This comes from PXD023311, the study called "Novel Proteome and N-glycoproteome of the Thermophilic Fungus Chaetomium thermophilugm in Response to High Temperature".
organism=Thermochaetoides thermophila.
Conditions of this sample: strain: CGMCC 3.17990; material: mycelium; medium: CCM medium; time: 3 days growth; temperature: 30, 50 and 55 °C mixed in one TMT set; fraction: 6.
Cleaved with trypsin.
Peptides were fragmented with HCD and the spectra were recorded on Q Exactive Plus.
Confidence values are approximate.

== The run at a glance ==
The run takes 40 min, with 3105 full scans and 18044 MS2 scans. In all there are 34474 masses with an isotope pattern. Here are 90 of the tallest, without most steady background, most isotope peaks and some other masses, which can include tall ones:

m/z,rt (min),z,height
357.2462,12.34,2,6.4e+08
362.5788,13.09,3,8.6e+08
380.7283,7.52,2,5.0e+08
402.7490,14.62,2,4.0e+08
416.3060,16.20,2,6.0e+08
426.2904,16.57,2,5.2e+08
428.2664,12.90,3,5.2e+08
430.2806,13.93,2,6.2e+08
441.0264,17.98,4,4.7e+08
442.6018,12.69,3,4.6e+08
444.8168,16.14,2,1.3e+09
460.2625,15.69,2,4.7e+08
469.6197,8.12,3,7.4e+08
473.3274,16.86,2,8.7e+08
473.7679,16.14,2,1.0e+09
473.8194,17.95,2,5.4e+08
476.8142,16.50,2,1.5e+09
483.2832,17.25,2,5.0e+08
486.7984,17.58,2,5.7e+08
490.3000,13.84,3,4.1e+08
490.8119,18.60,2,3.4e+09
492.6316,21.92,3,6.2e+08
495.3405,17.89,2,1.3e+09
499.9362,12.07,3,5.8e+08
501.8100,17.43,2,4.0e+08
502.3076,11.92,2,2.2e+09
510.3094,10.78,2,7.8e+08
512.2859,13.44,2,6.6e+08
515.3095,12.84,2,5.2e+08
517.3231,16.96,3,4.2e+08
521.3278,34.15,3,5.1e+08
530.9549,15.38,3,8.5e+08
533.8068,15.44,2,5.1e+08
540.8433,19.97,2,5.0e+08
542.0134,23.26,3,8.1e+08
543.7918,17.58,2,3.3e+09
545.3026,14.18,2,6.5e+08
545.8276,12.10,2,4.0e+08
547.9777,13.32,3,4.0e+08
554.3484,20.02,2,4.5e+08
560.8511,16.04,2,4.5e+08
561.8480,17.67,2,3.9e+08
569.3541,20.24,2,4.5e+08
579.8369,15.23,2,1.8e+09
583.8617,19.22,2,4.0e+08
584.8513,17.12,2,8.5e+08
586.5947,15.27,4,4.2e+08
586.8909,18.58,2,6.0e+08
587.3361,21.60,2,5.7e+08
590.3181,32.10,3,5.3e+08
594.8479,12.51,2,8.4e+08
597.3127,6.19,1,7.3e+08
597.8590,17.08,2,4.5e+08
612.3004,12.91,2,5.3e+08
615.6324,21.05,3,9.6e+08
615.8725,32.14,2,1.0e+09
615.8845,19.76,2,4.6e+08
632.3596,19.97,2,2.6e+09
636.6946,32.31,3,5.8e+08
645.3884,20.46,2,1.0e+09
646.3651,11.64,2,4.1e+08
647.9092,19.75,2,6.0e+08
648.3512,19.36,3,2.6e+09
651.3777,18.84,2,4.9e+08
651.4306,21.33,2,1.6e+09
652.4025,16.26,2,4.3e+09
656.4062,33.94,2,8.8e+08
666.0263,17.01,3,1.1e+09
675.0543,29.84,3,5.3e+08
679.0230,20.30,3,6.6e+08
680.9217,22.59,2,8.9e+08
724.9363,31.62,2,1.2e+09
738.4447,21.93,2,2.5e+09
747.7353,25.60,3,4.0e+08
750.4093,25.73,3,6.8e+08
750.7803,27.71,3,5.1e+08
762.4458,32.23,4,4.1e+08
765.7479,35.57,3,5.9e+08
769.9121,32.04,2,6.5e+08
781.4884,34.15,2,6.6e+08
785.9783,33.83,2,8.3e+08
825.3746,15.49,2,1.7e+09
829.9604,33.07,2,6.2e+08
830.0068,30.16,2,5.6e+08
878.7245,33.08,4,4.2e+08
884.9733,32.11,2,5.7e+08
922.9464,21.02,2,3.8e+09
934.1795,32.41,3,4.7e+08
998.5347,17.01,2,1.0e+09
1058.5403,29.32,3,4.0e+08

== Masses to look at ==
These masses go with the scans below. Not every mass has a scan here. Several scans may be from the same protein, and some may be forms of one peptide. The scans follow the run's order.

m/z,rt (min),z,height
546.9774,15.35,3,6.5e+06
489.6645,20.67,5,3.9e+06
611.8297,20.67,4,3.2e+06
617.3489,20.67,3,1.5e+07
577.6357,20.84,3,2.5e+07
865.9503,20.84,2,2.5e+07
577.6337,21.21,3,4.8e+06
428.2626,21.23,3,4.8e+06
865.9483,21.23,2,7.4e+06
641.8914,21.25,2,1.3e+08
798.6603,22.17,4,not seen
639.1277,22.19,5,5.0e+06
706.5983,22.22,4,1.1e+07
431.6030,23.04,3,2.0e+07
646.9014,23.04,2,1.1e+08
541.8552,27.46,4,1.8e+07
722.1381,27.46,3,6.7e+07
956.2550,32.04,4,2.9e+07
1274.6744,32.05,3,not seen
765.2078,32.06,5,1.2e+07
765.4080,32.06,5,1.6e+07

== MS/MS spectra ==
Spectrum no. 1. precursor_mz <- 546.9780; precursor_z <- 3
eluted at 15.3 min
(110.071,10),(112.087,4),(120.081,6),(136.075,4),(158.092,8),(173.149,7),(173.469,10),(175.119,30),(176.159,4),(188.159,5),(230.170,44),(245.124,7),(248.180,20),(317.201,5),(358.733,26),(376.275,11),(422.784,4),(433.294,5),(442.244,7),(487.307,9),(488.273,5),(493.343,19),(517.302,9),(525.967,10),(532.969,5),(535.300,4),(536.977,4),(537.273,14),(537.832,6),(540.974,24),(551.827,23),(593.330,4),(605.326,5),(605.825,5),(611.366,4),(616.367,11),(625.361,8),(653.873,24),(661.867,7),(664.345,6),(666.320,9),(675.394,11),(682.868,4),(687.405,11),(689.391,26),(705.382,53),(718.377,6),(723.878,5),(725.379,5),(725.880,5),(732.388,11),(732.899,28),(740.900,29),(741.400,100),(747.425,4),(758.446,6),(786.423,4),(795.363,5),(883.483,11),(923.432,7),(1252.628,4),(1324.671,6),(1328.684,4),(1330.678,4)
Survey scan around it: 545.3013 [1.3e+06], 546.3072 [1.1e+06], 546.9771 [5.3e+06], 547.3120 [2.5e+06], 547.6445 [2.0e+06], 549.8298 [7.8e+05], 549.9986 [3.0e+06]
Peak annotations: 112.087 is imm(R-NH3), 120.081 is imm(F), 158.092 is y1-NH3, 175.119 is y1, 230.170 is intact tag, 245.124 is y2-NH3, 317.201 is b1, 487.307 is b4++, 537.273 is y5, 540.974 is prec-H2O+++, 551.827 is b5++, 605.326 is y8++, 605.825 is y8++ isotope, 625.361 is b6++, 653.873 is b7++, 661.867 is y9++, 666.320 is y6, 689.391 is b8++
Candidate peptides:
- [TMT6plex]-SIK[TMT6plex]E[Carbamidomethyl]EFGASR (prob. 35%)

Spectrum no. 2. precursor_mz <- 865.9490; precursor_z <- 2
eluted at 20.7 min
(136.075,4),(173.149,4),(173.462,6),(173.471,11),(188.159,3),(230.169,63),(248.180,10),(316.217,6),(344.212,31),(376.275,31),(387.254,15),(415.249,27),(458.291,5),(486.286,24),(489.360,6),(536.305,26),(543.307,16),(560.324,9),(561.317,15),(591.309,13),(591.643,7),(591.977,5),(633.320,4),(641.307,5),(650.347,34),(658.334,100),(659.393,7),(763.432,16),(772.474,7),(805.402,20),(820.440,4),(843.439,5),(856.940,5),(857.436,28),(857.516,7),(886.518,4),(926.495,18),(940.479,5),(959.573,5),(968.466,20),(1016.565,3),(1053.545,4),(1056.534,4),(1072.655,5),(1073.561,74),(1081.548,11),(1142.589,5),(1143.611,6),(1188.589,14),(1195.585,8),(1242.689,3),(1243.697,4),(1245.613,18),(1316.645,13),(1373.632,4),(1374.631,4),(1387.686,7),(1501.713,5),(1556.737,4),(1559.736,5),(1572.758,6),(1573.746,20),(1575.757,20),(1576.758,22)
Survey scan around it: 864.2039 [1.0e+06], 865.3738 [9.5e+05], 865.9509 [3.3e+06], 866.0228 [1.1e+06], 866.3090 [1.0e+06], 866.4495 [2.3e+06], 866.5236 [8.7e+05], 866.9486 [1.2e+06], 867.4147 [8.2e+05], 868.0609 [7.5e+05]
Peak annotations: 136.075 is imm(Y), 230.169 is intact tag, 316.217 is a1, 344.212 is b1, 376.275 is y1, 387.254 is a2, 415.249 is b2, 458.291 is a3, 486.286 is b3, 536.305 is y2, 543.307 is b4, 633.320 is y3-NH3, 641.307 is b5-NH3, 650.347 is y3, 658.334 is b5, 763.432 is y4, 805.402 is b6, 856.940 is prec-H2O++, 857.436 is prec-NH3++, 926.495 is y5, 968.466 is b7, 1056.534 is y6-NH3, 1073.561 is y6, 1081.548 is b8, 1188.589 is y7, 1195.585 is b9, 1245.613 is y8, 1316.645 is y9, 1387.686 is y10
Candidate peptides:
- [TMT6plex]-NAAGN[Deamidated]FYINC[Carbamidomethyl]K[TMT6plex] (prob. 99%)

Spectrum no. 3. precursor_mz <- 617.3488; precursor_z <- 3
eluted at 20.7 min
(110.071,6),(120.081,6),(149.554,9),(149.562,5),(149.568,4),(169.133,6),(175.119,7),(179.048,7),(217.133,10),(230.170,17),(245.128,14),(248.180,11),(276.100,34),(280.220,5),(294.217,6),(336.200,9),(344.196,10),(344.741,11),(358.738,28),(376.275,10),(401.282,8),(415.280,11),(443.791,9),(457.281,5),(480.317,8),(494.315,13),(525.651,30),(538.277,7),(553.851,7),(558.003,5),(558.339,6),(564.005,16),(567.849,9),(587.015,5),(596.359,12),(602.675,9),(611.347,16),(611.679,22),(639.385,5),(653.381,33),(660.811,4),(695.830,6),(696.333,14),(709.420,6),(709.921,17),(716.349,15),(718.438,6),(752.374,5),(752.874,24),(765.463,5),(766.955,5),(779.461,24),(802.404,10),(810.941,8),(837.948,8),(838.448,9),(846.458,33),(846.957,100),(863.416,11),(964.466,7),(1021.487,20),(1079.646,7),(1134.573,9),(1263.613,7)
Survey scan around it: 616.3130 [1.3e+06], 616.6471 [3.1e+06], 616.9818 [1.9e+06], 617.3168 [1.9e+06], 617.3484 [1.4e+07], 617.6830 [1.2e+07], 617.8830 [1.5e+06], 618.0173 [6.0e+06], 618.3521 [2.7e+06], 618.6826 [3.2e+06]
Peak annotations: 120.081 is imm(F), 179.048 is y1, 230.170 is intact tag, 276.100 is y2, 294.217 is b1++, 358.738 is b2++, 415.280 is b3++, 443.791 is b4++, 494.315 is b5++, 567.849 is b6++, 596.359 is b7++, 611.347 is prec-H2O+++, 611.679 is prec-NH3+++, 653.381 is b8++, 709.921 is b9++, 716.349 is y6, 779.461 is b10-NH3++, 863.416 is y7, 964.466 is y8, 1021.487 is y9, 1134.573 is y10, 1263.613 is y11
Candidate peptides:
- [TMT6plex]-K[TMT6plex]ELGTFGNLRPC[Carbamidomethyl] (prob. 99%)

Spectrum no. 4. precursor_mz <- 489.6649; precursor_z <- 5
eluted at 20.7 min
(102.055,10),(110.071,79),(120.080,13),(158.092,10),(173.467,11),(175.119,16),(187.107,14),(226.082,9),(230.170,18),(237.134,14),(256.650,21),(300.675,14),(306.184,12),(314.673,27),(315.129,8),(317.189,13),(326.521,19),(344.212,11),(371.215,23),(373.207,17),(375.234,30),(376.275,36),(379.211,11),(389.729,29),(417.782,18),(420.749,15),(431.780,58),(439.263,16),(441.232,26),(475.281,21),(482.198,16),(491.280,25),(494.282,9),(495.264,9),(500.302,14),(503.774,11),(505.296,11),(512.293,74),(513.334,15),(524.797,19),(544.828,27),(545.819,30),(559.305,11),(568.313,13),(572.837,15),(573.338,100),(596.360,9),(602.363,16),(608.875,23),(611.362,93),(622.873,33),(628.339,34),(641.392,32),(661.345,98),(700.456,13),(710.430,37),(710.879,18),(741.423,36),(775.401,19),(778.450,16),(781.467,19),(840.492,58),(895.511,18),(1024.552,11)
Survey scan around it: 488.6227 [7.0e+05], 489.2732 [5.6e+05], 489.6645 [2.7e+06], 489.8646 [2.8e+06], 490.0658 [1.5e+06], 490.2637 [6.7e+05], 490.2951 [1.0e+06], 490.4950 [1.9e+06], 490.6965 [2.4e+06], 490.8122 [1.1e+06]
Peak annotations: 102.055 is imm(E), 110.071 is imm(H), 120.080 is imm(F), 158.092 is y1-NH3, 175.119 is y1, 230.170 is intact tag, 237.134 is VH internal, 256.650 is y4++, 306.184 is y5++, 314.673 is b3++, 315.129 is ENA internal, 326.521 is b6+++, 344.212 is b1, 371.215 is b4++, 375.234 is y3, 379.211 is b8+++, 420.749 is b5++, 441.232 is b10+++, 491.280 is b2, 494.282 is y4-H2O, 495.264 is y4-NH3, 503.774 is y9-H2O++, 512.293 is y4, 524.797 is b7++, 559.305 is b8-H2O++, 568.313 is b8++, 611.362 is y5, 628.339 is b3, 661.345 is b10++, 710.430 is y6, 710.879 is b11++, 741.423 is b4, 775.401 is b12++, 781.467 is y7, 840.492 is b5, 895.511 is y8, 1024.552 is y9
Candidate peptides:
- [TMT6plex]-NFHLVHASADVENAVVHTVR (prob. 99%)

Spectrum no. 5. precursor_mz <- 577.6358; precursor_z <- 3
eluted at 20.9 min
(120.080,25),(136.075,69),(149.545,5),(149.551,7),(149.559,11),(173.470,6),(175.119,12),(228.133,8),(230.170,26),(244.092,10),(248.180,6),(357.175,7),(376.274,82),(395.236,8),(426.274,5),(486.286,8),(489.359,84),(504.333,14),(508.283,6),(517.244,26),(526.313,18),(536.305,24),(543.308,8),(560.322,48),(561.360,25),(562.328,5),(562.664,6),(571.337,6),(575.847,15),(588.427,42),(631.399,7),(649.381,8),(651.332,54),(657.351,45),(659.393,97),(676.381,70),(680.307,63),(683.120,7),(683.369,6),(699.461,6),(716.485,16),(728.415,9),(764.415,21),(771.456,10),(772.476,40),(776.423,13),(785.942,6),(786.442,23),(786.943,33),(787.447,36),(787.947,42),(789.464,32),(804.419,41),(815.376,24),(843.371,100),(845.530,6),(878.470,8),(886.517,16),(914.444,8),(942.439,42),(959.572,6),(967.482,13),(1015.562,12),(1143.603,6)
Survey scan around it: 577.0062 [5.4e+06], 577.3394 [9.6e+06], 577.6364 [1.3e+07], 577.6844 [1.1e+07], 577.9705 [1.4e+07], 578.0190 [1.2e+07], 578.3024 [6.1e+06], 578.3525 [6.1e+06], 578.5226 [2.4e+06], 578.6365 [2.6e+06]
Same neutral mass as scan 2, in a different charge state and at about the same time. A modification may sit on another residue here, which would move the fragments between the two sites. Shared peaks include that scan's b3, b4, y1 and y2.
Peak annotations: 120.080 is imm(F), 136.075 is imm(Y), 230.170 is intact tag, 376.274 is y1, 486.286 is b3, 536.305 is y2, 543.308 is b4, 651.332 is y3, 657.351 is b5, 764.415 is y4, 776.423 is a6, 804.419 is b6, 967.482 is b7
Candidate peptides:
- [TMT6plex]-NAAGNFYIN[Deamidated]C[Carbamidomethyl]K[TMT6plex] (prob. 90%)

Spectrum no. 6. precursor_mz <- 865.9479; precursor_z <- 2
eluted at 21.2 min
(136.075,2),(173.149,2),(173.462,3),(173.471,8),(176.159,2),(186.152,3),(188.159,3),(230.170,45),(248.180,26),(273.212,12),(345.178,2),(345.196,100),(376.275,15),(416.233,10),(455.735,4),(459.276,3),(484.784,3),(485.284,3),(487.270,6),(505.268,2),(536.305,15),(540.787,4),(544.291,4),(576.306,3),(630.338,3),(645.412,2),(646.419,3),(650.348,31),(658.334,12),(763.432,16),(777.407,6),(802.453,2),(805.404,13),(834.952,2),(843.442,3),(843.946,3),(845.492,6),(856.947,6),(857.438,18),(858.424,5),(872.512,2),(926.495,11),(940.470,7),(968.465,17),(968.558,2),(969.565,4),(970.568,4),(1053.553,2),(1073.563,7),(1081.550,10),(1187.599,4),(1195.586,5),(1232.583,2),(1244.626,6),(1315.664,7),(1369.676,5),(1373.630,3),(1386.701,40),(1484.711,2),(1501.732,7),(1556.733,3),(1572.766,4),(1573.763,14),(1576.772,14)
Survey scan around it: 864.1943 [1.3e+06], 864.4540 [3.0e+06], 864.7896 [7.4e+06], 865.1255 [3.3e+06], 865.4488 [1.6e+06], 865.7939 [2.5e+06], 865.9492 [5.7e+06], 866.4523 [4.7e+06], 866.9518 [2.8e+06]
Same precursor as scan 2. A modification may sit on another residue here, which would move the fragments between the two sites. Recurring here: scan 2's b8, b9, y1, y2, y3, y4, y5 and y6.
Peak annotations: 136.075 is imm(Y), 230.170 is intact tag, 345.196 is b1, 376.275 is y1, 416.233 is b2, 459.276 is a3, 487.270 is b3, 536.305 is y2, 544.291 is b4, 630.338 is a5, 650.348 is y3, 658.334 is b5, 763.432 is y4, 777.407 is a6, 805.404 is b6, 856.947 is prec-H2O++, 857.438 is prec-NH3++, 926.495 is y5, 940.470 is a7, 968.465 is b7, 1053.553 is a8, 1073.563 is y6, 1081.550 is b8, 1187.599 is y7, 1195.586 is b9, 1244.626 is y8, 1315.664 is y9, 1369.676 is y10-NH3, 1386.701 is y10
Candidate peptides:
- [TMT6plex]-N[Deamidated]AAGNFYINC[Carbamidomethyl]K[TMT6plex] (prob. 99%)

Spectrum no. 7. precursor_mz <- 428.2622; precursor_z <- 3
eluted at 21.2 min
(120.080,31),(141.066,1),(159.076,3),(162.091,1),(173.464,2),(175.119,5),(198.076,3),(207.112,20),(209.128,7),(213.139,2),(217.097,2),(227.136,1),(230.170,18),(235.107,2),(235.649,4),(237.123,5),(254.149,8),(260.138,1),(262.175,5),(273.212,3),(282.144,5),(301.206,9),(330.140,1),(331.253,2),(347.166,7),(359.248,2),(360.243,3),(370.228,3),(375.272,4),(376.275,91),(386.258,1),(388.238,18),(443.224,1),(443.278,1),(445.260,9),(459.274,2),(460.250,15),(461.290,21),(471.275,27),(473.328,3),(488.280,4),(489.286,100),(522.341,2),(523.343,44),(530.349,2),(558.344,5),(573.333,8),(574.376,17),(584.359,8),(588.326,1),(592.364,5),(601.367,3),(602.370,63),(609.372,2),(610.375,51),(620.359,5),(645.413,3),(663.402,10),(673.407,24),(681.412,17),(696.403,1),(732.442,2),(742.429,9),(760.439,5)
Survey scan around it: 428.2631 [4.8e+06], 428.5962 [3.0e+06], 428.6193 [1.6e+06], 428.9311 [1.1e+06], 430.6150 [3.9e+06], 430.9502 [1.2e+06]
Peak annotations: 120.080 is imm(F), 141.066 is AS-H2O internal, 159.076 is AS internal, 207.112 is SF-CO internal, 217.097 is SF-H2O internal, 230.170 is intact tag, 235.107 is SF internal, 262.175 is y2++, 273.212 is a1, 301.206 is b1, 359.248 is y1-NH3, 360.243 is a2, 370.228 is b2-H2O, 376.275 is y1, 388.238 is b2, 461.290 is a3, 471.275 is b3-H2O, 489.286 is b3, 523.343 is y2, 574.376 is a4, 584.359 is b4-H2O, 592.364 is y3-H2O, 602.370 is b4, 610.375 is y3, 645.413 is a5, 663.402 is y4-H2O, 673.407 is b5, 681.412 is y4, 732.442 is a6, 742.429 is b6-H2O, 760.439 is b6
Candidate peptides:
- [TMT6plex]-ASTLASFK[TMT6plex] (prob. 99%)

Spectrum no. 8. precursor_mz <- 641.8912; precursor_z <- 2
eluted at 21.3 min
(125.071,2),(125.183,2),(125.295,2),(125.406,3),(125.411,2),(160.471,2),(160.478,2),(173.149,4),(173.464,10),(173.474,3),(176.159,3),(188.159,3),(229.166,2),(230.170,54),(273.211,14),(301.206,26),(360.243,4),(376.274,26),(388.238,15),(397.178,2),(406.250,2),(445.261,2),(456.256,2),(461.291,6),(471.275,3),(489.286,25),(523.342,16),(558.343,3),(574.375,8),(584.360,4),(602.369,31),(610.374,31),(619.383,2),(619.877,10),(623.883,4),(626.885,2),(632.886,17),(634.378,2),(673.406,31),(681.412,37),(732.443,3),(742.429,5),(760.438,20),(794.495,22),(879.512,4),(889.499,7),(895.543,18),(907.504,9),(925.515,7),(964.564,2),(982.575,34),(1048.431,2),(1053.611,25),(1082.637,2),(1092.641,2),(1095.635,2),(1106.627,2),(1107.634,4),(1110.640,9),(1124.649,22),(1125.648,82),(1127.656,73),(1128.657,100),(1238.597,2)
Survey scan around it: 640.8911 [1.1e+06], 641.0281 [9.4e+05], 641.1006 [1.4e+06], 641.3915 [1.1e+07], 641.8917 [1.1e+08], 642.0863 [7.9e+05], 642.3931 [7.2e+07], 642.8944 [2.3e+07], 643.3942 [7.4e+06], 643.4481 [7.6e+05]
The same neutral mass as scan 7, at another charge and at about the same time. Recurring here: that scan's b3, b4, b5, b6, y1, y2, y3 and y4.
Peak annotations: 230.170 is intact tag, 273.211 is a1, 301.206 is b1, 360.243 is a2, 376.274 is y1, 388.238 is b2, 461.291 is a3, 471.275 is b3-H2O, 489.286 is b3, 523.342 is y2, 574.375 is a4, 584.360 is b4-H2O, 602.369 is b4, 610.374 is y3, 632.886 is prec-H2O++, 673.406 is b5, 681.412 is y4, 732.443 is a6, 742.429 is b6-H2O, 760.438 is b6, 794.495 is y5, 879.512 is a7, 889.499 is b7-H2O, 895.543 is y6, 907.504 is b7, 964.564 is y7-H2O, 982.575 is y7
Candidate peptides:
- [TMT6plex]-ASTLASFK[TMT6plex] (prob. 99%)

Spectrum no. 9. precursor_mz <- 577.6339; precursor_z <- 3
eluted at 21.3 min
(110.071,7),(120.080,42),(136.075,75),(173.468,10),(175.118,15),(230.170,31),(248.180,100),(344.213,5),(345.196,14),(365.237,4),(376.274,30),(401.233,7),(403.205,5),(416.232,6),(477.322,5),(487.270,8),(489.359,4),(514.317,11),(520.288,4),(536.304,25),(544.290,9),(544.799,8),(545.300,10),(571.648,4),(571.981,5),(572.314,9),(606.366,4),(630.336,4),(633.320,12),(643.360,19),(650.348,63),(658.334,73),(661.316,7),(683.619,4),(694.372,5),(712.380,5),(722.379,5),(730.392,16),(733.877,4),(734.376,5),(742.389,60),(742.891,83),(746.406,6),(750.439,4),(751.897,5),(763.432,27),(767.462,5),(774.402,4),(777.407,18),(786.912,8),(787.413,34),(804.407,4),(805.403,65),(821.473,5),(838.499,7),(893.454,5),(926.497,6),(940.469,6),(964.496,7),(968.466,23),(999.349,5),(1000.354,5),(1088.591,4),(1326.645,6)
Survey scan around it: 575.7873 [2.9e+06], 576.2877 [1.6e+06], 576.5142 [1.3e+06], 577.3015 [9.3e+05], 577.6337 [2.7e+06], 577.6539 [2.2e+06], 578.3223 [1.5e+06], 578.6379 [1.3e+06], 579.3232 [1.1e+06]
Same neutral mass as scan 6, at another charge and at about the same time. The peaks in common include that scan's b5, b6, b7, y1, y2, y3, y4 and y5.
Peak annotations: 120.080 is imm(F), 136.075 is imm(Y), 230.170 is intact tag, 345.196 is b1, 376.274 is y1, 416.232 is b2, 487.270 is b3, 536.304 is y2, 544.290 is b4, 630.336 is a5, 633.320 is y3-NH3, 650.348 is y3, 658.334 is b5, 746.406 is y4-NH3, 763.432 is y4, 777.407 is a6, 805.403 is b6, 926.497 is y5, 940.469 is a7, 968.466 is b7
Candidate peptides:
- [TMT6plex]-N[Deamidated]AAGNFYINC[Carbamidomethyl]K[TMT6plex] (prob. 99%)

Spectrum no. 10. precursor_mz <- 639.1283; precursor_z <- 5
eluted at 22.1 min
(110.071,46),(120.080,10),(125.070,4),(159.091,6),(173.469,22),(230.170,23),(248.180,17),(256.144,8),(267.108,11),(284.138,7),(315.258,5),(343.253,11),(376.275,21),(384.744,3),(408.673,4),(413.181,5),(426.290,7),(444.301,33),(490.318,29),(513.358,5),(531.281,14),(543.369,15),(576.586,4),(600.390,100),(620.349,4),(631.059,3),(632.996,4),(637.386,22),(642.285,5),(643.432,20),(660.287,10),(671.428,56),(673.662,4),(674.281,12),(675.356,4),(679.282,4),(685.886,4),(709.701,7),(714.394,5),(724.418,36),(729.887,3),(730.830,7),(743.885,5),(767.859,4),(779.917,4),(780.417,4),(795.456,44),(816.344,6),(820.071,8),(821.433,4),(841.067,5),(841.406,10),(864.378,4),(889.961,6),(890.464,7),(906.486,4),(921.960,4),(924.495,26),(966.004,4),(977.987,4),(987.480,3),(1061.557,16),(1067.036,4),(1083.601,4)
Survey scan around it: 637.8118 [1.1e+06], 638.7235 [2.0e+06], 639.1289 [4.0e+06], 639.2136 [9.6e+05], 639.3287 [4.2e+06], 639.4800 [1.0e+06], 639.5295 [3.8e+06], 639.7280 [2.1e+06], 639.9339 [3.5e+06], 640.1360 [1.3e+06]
Peak annotations: 110.071 is imm(H), 120.080 is imm(F), 159.091 is imm(W), 230.170 is intact tag, 256.144 is PW-CO internal, 267.108 is EH internal, 284.138 is PW internal, 315.258 is a1, 343.253 is b1, 376.275 is y1, 413.181 is PWE internal, 426.290 is b2-H2O, 444.301 is b2, 490.318 is y2, 531.281 is y7++, 543.369 is b3, 600.390 is b4, 637.386 is y3, 643.432 is a5, 671.428 is b5, 675.356 is b10++, 679.282 is PWEHE internal, 685.886 is y10++, 714.394 is y11++, 724.418 is y4, 743.885 is b11++, 779.917 is y12++, 780.417 is y12++ isotope, 795.456 is y5, 816.344 is PWEHEH internal, 841.067 is y19+++, 841.406 is y19+++ isotope, 889.961 is y14-CH4SO++, 890.464 is y14-CH4SO++ isotope, 906.486 is y6-H2O, 921.960 is y14++, 924.495 is y6, 1061.557 is y7, 1083.601 is b8
Candidate peptides:
- [TMT6plex]-LTVGAPWEHEHM[Oxidation]MGPVIHEASFNK[TMT6plex] (prob. 80%)
- [TMT6plex]-LTVGAPWEHEHMM[Oxidation]GPVIHEASFNK[TMT6plex] (prob. 20%)
Too few site-determining ions to place the modification firmly.

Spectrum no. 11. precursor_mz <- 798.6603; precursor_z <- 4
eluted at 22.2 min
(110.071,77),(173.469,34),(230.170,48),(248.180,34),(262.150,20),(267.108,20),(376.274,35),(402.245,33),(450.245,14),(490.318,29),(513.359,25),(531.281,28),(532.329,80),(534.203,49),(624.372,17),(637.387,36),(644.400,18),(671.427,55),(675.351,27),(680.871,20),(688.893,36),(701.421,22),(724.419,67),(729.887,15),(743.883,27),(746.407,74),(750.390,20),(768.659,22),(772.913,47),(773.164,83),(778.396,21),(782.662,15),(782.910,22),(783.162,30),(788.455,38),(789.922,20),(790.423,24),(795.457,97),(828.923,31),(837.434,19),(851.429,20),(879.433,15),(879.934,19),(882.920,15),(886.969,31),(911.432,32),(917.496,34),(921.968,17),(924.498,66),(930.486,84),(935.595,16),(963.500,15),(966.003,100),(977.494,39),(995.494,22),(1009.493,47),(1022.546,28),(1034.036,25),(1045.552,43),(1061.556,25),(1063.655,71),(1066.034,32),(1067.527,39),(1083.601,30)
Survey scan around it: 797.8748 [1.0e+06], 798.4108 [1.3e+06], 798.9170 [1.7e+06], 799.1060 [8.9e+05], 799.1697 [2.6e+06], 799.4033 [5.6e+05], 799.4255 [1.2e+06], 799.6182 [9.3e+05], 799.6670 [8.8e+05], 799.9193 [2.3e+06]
Peak annotations: 110.071 is imm(H), 230.170 is intact tag, 376.274 is y1, 490.318 is y2, 531.281 is y7++, 637.387 is y3, 671.427 is b5, 675.351 is b10++, 724.419 is y4, 743.883 is b11++, 782.662 is prec-CH4SO++++, 782.910 is prec-CH4SO++++ isotope, 783.162 is prec-CH4SO++++ 2nd isotope, 795.457 is y5, 882.920 is b13++, 911.432 is b14++, 921.968 is y14++, 924.498 is y6, 1009.493 is b16++, 1061.556 is y7, 1066.034 is b17++, 1083.601 is b8
Candidate peptides:
- [TMT6plex]-LTVGAPWEHEHMM[Oxidation]GPVIHEASFNK[TMT6plex] (prob. 50%)
- [TMT6plex]-LTVGAPWEHEHM[Oxidation]MGPVIHEASFNK[TMT6plex] (prob. 45%)
Too few site-determining ions to place the modification firmly.

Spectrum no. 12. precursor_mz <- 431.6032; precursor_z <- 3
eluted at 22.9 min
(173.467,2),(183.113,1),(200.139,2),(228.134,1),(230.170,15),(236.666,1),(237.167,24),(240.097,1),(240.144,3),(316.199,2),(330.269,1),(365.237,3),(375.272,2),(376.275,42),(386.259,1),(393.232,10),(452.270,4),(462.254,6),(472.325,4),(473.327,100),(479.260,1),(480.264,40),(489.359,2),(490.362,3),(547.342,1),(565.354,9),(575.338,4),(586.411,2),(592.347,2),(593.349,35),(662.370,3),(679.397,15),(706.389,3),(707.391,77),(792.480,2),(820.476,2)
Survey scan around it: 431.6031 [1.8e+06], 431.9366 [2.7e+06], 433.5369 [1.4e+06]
Peak annotations: 200.139 is LN-CO internal, 228.134 is LN internal, 230.170 is intact tag, 237.167 is y2++, 365.237 is a1, 376.275 is y1, 393.232 is b1, 452.270 is a2, 462.254 is b2-H2O, 473.327 is y2, 480.264 is b2, 565.354 is a3, 575.338 is b3-H2O, 586.411 is y3, 593.349 is b3, 679.397 is a4, 707.391 is b4, 792.480 is a5, 820.476 is b5
Candidate peptides:
- [TMT6plex]-YSLNLPK[TMT6plex] (prob. 99%)

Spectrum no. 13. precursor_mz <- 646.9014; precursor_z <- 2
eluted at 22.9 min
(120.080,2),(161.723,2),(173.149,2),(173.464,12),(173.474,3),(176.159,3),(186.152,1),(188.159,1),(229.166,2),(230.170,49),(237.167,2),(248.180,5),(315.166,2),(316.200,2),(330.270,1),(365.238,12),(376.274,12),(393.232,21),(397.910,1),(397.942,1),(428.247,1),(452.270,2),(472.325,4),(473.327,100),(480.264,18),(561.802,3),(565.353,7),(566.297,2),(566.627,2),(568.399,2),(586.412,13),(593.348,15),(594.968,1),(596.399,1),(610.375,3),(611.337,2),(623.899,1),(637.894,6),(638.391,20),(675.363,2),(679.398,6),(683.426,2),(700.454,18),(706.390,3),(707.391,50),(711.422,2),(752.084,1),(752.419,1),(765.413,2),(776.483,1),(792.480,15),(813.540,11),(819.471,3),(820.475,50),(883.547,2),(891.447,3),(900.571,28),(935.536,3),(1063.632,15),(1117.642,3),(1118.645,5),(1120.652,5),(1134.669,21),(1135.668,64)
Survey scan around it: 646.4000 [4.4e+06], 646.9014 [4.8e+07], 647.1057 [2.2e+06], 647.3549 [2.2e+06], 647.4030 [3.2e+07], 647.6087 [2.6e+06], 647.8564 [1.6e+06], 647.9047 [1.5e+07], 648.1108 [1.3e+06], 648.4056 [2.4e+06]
The same neutral mass as scan 12, in a different charge state and at about the same time. Shared peaks include scan 12's b1, b2, b3, b4, b5, y1, y2 and y3.
Peak annotations: 230.170 is intact tag, 315.166 is SLN internal, 365.238 is a1, 376.274 is y1, 393.232 is b1, 428.247 is SLNL internal, 452.270 is a2, 473.327 is y2, 480.264 is b2, 565.353 is a3, 568.399 is y3-H2O, 586.412 is y3, 593.348 is b3, 637.894 is prec-H2O++, 638.391 is prec-NH3++, 679.398 is a4, 683.426 is y4-NH3, 700.454 is y4, 707.391 is b4, 792.480 is a5, 813.540 is y5, 820.475 is b5, 883.547 is y6-NH3, 900.571 is y6
Candidate peptides:
- [TMT6plex]-YSLNLPK[TMT6plex] (prob. 99%)

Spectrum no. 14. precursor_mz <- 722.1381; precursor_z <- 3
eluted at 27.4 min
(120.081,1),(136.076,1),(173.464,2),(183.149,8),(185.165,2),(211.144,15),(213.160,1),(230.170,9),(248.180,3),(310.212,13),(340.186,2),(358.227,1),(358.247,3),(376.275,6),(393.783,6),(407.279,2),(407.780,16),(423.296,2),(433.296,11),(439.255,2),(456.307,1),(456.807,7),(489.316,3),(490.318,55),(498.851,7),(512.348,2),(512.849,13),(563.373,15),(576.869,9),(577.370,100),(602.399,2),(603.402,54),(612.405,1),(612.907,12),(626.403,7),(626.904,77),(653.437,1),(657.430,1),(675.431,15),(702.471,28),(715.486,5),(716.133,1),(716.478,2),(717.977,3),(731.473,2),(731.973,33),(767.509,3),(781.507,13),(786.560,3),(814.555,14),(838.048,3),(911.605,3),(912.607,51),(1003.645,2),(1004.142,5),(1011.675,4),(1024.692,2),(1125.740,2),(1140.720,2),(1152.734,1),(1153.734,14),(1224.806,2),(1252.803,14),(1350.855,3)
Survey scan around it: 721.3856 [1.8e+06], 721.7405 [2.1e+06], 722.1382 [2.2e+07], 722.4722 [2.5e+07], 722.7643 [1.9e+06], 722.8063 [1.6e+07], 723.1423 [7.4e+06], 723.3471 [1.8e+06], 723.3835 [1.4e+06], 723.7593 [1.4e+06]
Peak annotations: 183.149 is PL-CO internal, 185.165 is LV-CO internal, 211.144 is PL internal, 213.160 is LV internal, 230.170 is intact tag, 310.212 is VPL internal, 340.186 is PLE internal, 358.227 is b1, 358.247 is b2++, 376.275 is y1, 407.780 is b3++, 423.296 is PLVI internal, 433.296 is y2, 439.255 is VPLE internal, 456.307 is b4++, 456.807 is y7++, 490.318 is y3, 512.849 is b5++, 577.370 is b6++, 603.402 is y4, 626.904 is b7++, 675.431 is b8++, 702.471 is y5, 715.486 is b2, 716.133 is prec-H2O+++, 731.973 is b9++, 781.507 is b10++, 786.560 is a3, 814.555 is b3, 838.048 is b11++, 911.605 is b4, 912.607 is y7, 1011.675 is y8, 1024.692 is b5, 1125.740 is a6, 1140.720 is y9, 1153.734 is b6, 1224.806 is a7, 1252.803 is b7, 1350.855 is y11
Candidate peptides:
- [TMT6plex]-QK[TMT6plex]VPLEVPLVIGGK[TMT6plex] (prob. 99%)

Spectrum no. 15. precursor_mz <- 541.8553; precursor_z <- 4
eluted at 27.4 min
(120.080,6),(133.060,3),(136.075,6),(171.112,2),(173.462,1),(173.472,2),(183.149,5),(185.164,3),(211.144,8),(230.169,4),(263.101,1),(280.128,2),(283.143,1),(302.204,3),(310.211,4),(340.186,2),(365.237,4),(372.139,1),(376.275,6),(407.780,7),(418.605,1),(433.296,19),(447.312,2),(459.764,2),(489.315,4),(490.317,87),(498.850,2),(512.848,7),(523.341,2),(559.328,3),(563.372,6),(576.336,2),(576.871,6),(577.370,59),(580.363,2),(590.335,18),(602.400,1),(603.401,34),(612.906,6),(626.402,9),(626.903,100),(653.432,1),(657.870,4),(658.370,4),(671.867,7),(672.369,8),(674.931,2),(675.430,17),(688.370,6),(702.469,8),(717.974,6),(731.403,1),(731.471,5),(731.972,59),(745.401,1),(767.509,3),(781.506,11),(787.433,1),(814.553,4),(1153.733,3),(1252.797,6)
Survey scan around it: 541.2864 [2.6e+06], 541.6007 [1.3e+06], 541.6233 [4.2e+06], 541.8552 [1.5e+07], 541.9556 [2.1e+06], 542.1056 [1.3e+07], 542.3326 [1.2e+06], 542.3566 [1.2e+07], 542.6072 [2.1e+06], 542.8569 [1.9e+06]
The same neutral mass as scan 14, in a different charge state and at about the same time. The peaks in common include that scan's b8++, b9++, b10++, y1, y2, y3, y4 and y5.
Peak annotations: 171.112 is IG internal, 183.149 is PL-CO internal, 211.144 is PL internal, 230.169 is intact tag, 302.204 is y4++, 310.211 is VPL internal, 340.186 is PLE internal, 376.275 is y1, 407.780 is b3++, 433.296 is y2, 490.317 is y3, 512.848 is b5++, 577.370 is b6++, 603.401 is y4, 626.903 is b7++, 675.430 is b8++, 702.469 is y5, 731.972 is b9++, 781.506 is b10++, 814.553 is b3, 1153.733 is b6, 1252.797 is b7
Candidate peptides:
- [TMT6plex]-QK[TMT6plex]VPLEVPLVIGGK[TMT6plex] (prob. 99%)

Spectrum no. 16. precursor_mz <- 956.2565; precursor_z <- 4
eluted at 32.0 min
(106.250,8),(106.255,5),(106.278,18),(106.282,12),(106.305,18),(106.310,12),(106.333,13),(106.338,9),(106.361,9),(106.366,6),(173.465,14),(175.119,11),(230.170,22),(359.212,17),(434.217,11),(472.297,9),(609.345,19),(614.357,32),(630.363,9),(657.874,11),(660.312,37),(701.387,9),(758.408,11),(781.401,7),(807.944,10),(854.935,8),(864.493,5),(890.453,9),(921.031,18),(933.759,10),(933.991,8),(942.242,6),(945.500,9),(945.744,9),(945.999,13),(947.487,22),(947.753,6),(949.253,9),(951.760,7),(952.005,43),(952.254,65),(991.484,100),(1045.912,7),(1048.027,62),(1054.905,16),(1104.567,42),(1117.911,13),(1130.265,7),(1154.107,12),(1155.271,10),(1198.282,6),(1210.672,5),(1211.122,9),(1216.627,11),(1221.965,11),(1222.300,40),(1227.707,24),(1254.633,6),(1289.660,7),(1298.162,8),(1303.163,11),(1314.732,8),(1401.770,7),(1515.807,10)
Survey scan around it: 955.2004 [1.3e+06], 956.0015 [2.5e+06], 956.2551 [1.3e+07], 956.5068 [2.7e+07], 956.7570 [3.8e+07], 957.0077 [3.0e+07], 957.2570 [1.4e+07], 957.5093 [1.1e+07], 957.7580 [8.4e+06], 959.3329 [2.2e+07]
Peak annotations: 175.119 is y1, 230.170 is intact tag, 359.212 is b1, 434.217 is y3, 472.297 is b2, 609.345 is b9++, 614.357 is y8++, 630.363 is b4, 657.874 is b10++, 660.312 is y5, 701.387 is y10++, 758.408 is y11++, 781.401 is b12++, 807.944 is y12++, 854.935 is b13++, 864.493 is y13++, 890.453 is b14++, 921.031 is y14++, 951.760 is prec-H2O++++, 952.005 is prec-NH3++++, 952.254 is prec-NH3++++ isotope, 991.484 is b16++, 1048.027 is b17++, 1054.905 is b25+++, 1104.567 is b18++, 1130.265 is b27+++, 1154.107 is b19++, 1155.271 is y29+++, 1210.672 is y8-NH3, 1211.122 is b20++, 1216.627 is b29+++, 1227.707 is y8, 1254.633 is b21++, 1298.162 is b22++, 1303.163 is y21++, 1314.732 is b10, 1401.770 is y10, 1515.807 is y11
Candidate peptides:
- [TMT6plex]-ELGTFGNLRPC[Carbamidomethyl]SFASDLLVNSSPLK[TMT6plex]PEVC[Carbamidomethyl]R (prob. 99%)

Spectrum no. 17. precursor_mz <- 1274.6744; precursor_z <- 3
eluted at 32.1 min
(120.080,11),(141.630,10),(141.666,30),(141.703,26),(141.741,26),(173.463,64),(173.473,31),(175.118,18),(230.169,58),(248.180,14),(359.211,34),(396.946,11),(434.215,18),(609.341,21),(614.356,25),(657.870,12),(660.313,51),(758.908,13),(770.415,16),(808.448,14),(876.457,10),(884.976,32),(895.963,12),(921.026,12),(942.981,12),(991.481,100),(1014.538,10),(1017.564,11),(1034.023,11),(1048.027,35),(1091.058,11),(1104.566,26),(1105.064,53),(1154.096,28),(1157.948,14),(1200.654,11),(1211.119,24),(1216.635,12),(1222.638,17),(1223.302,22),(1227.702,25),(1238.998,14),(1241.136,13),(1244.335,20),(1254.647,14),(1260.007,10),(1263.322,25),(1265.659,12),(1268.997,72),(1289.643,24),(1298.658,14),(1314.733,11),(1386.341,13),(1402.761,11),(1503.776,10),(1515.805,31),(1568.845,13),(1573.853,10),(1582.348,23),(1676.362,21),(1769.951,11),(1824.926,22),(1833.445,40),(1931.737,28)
The same neutral mass as scan 16, in a different charge state and at about the same time. Shared peaks include that scan's b21++, y1, y3, y5, y8, y8++, y11 and y14++.
Peak annotations: 120.080 is imm(F), 175.118 is y1, 230.169 is intact tag, 359.211 is b1, 434.215 is y3, 609.341 is b9++, 614.356 is y8++, 657.870 is b10++, 660.313 is y5, 921.026 is y14++, 991.481 is b16++, 1017.564 is y6, 1048.027 is b17++, 1104.566 is b18++, 1105.064 is b18++ isotope, 1154.096 is b19++, 1200.654 is b9-NH3, 1211.119 is b20++, 1227.702 is y8, 1254.647 is b21++, 1268.997 is prec-NH3+++, 1289.643 is b22-NH3++, 1314.733 is b10, 1515.805 is y11
Candidate peptides:
- [TMT6plex]-ELGTFGNLRPC[Carbamidomethyl]SFASDLLVNSSPLK[TMT6plex]PEVC[Carbamidomethyl]R (prob. 90%)

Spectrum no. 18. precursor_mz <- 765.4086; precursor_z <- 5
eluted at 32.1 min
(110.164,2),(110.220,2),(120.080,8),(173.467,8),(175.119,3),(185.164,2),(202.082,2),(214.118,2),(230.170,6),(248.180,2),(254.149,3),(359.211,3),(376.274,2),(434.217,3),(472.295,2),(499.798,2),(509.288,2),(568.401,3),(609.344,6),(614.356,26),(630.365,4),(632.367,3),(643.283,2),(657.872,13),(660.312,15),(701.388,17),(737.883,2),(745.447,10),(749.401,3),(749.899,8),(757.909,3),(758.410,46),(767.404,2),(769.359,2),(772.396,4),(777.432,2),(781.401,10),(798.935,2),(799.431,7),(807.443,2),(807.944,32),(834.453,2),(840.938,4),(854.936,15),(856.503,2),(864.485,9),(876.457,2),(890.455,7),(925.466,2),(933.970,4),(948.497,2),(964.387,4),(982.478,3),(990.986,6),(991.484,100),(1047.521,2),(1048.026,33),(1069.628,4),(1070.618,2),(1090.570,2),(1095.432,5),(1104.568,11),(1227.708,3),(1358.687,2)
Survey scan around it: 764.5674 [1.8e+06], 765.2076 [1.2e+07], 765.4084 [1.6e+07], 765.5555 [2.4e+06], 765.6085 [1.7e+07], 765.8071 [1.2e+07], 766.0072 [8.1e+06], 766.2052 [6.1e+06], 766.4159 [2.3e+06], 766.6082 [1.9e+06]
Peak annotations: 120.080 is imm(F), 175.119 is y1, 202.082 is NS internal, 214.118 is VN internal, 230.170 is intact tag, 359.211 is b1, 434.217 is y3, 472.295 is b2, 509.288 is y6++, 568.401 is PLK[TMT6plex] internal, 609.344 is b9++, 614.356 is y8++, 630.365 is b4, 643.283 is y5-NH3, 657.872 is b10++, 660.312 is y5, 701.388 is y10++, 737.883 is b11++, 749.401 is y11-H2O++, 749.899 is y11-NH3++, 758.410 is y11++, 772.396 is b12-H2O++, 777.432 is b5, 781.401 is b12++, 798.935 is y12-H2O++, 799.431 is y12-NH3++, 807.944 is y12++, 834.453 is b6, 854.936 is b13++, 864.485 is y13++, 890.455 is b14++, 933.970 is b15++, 948.497 is b7, 982.478 is b16-H2O++, 991.484 is b16++, 1048.026 is b17++, 1104.568 is b18++, 1227.708 is y8
Candidate peptides:
- [TMT6plex]-ELGTFGNLRPC[Carbamidomethyl]SFASDLLVNSSPLK[TMT6plex]PEVC[Carbamidomethyl]R picked at isotope +1 (prob. 99%)

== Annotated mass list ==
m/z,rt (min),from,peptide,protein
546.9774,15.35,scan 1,[TMT6plex]-SIK[TMT6plex]E[Carbamidomethyl]EFGASR (only a guess),"L-glutamate gamma-semialdehyde dehydrogenase (G0SEX2), if the peptide is right"
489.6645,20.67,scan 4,[TMT6plex]-NFHLVHASADVENAVVHTVR,L-glutamate gamma-semialdehyde dehydrogenase (G0SEX2)
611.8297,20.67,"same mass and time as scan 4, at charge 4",[TMT6plex]-NFHLVHASADVENAVVHTVR,L-glutamate gamma-semialdehyde dehydrogenase (G0SEX2)
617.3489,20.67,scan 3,[TMT6plex]-K[TMT6plex]ELGTFGNLRPC[Carbamidomethyl],3-isopropylmalate dehydrogenase (G0S522)
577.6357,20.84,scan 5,[TMT6plex]-NAAGNFYIN[Deamidated]C[Carbamidomethyl]K[TMT6plex],L-glutamate gamma-semialdehyde dehydrogenase (G0SEX2)
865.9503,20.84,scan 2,[TMT6plex]-NAAGN[Deamidated]FYINC[Carbamidomethyl]K[TMT6plex],L-glutamate gamma-semialdehyde dehydrogenase (G0SEX2)
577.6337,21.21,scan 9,[TMT6plex]-N[Deamidated]AAGNFYINC[Carbamidomethyl]K[TMT6plex],L-glutamate gamma-semialdehyde dehydrogenase (G0SEX2)
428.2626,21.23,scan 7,[TMT6plex]-ASTLASFK[TMT6plex],L-glutamate gamma-semialdehyde dehydrogenase (G0SEX2)
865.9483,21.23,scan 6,[TMT6plex]-N[Deamidated]AAGNFYINC[Carbamidomethyl]K[TMT6plex],L-glutamate gamma-semialdehyde dehydrogenase (G0SEX2)
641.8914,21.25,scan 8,[TMT6plex]-ASTLASFK[TMT6plex],L-glutamate gamma-semialdehyde dehydrogenase (G0SEX2)
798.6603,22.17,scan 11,[TMT6plex]-LTVGAPWEHEHMM[Oxidation]GPVIHEASFNK[TMT6plex] (site uncertain),L-glutamate gamma-semialdehyde dehydrogenase (G0SEX2)
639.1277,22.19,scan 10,[TMT6plex]-LTVGAPWEHEHM[Oxidation]MGPVIHEASFNK[TMT6plex] (site uncertain),L-glutamate gamma-semialdehyde dehydrogenase (G0SEX2)
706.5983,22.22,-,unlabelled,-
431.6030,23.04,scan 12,[TMT6plex]-YSLNLPK[TMT6plex],3-isopropylmalate dehydrogenase (G0S522)
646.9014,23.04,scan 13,[TMT6plex]-YSLNLPK[TMT6plex],3-isopropylmalate dehydrogenase (G0S522)
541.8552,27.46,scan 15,[TMT6plex]-QK[TMT6plex]VPLEVPLVIGGK[TMT6plex],L-glutamate gamma-semialdehyde dehydrogenase (G0SEX2)
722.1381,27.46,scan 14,[TMT6plex]-QK[TMT6plex]VPLEVPLVIGGK[TMT6plex],L-glutamate gamma-semialdehyde dehydrogenase (G0SEX2)
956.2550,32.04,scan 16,[TMT6plex]-ELGTFGNLRPC[Carbamidomethyl]SFASDLLVNSSPLK[TMT6plex]PEVC[Carbamidomethyl]R,3-isopropylmalate dehydrogenase (G0S522)
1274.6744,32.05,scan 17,[TMT6plex]-ELGTFGNLRPC[Carbamidomethyl]SFASDLLVNSSPLK[TMT6plex]PEVC[Carbamidomethyl]R,3-isopropylmalate dehydrogenase (G0S522)
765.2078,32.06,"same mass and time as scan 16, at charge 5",[TMT6plex]-ELGTFGNLRPC[Carbamidomethyl]SFASDLLVNSSPLK[TMT6plex]PEVC[Carbamidomethyl]R,3-isopropylmalate dehydrogenase (G0S522)
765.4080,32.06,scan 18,[TMT6plex]-ELGTFGNLRPC[Carbamidomethyl]SFASDLLVNSSPLK[TMT6plex]PEVC[Carbamidomethyl]R picked at isotope +1,3-isopropylmalate dehydrogenase (G0S522)

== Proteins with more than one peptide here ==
- Scans 2, 4, 5, 6, 7, 8, 9, 10, 11, 14 and 15: 5 peptides of L-glutamate gamma-semialdehyde dehydrogenase (CTHT_0060010, G0SEX2, Chaetomium thermophilum). These scans cover residues 2-9, 40-53, 305-324, 361-384 and 490-500 of its 1051 residues. Scan 1 may belong here too.
- Scans 3, 12, 13, 16, 17 and 18: 3 peptides of 3-isopropylmalate dehydrogenase (CTHT_0023800, G0S522, Chaetomium thermophilum). These scans cover residues 886-916 and 1104-1110 of its 1155 residues.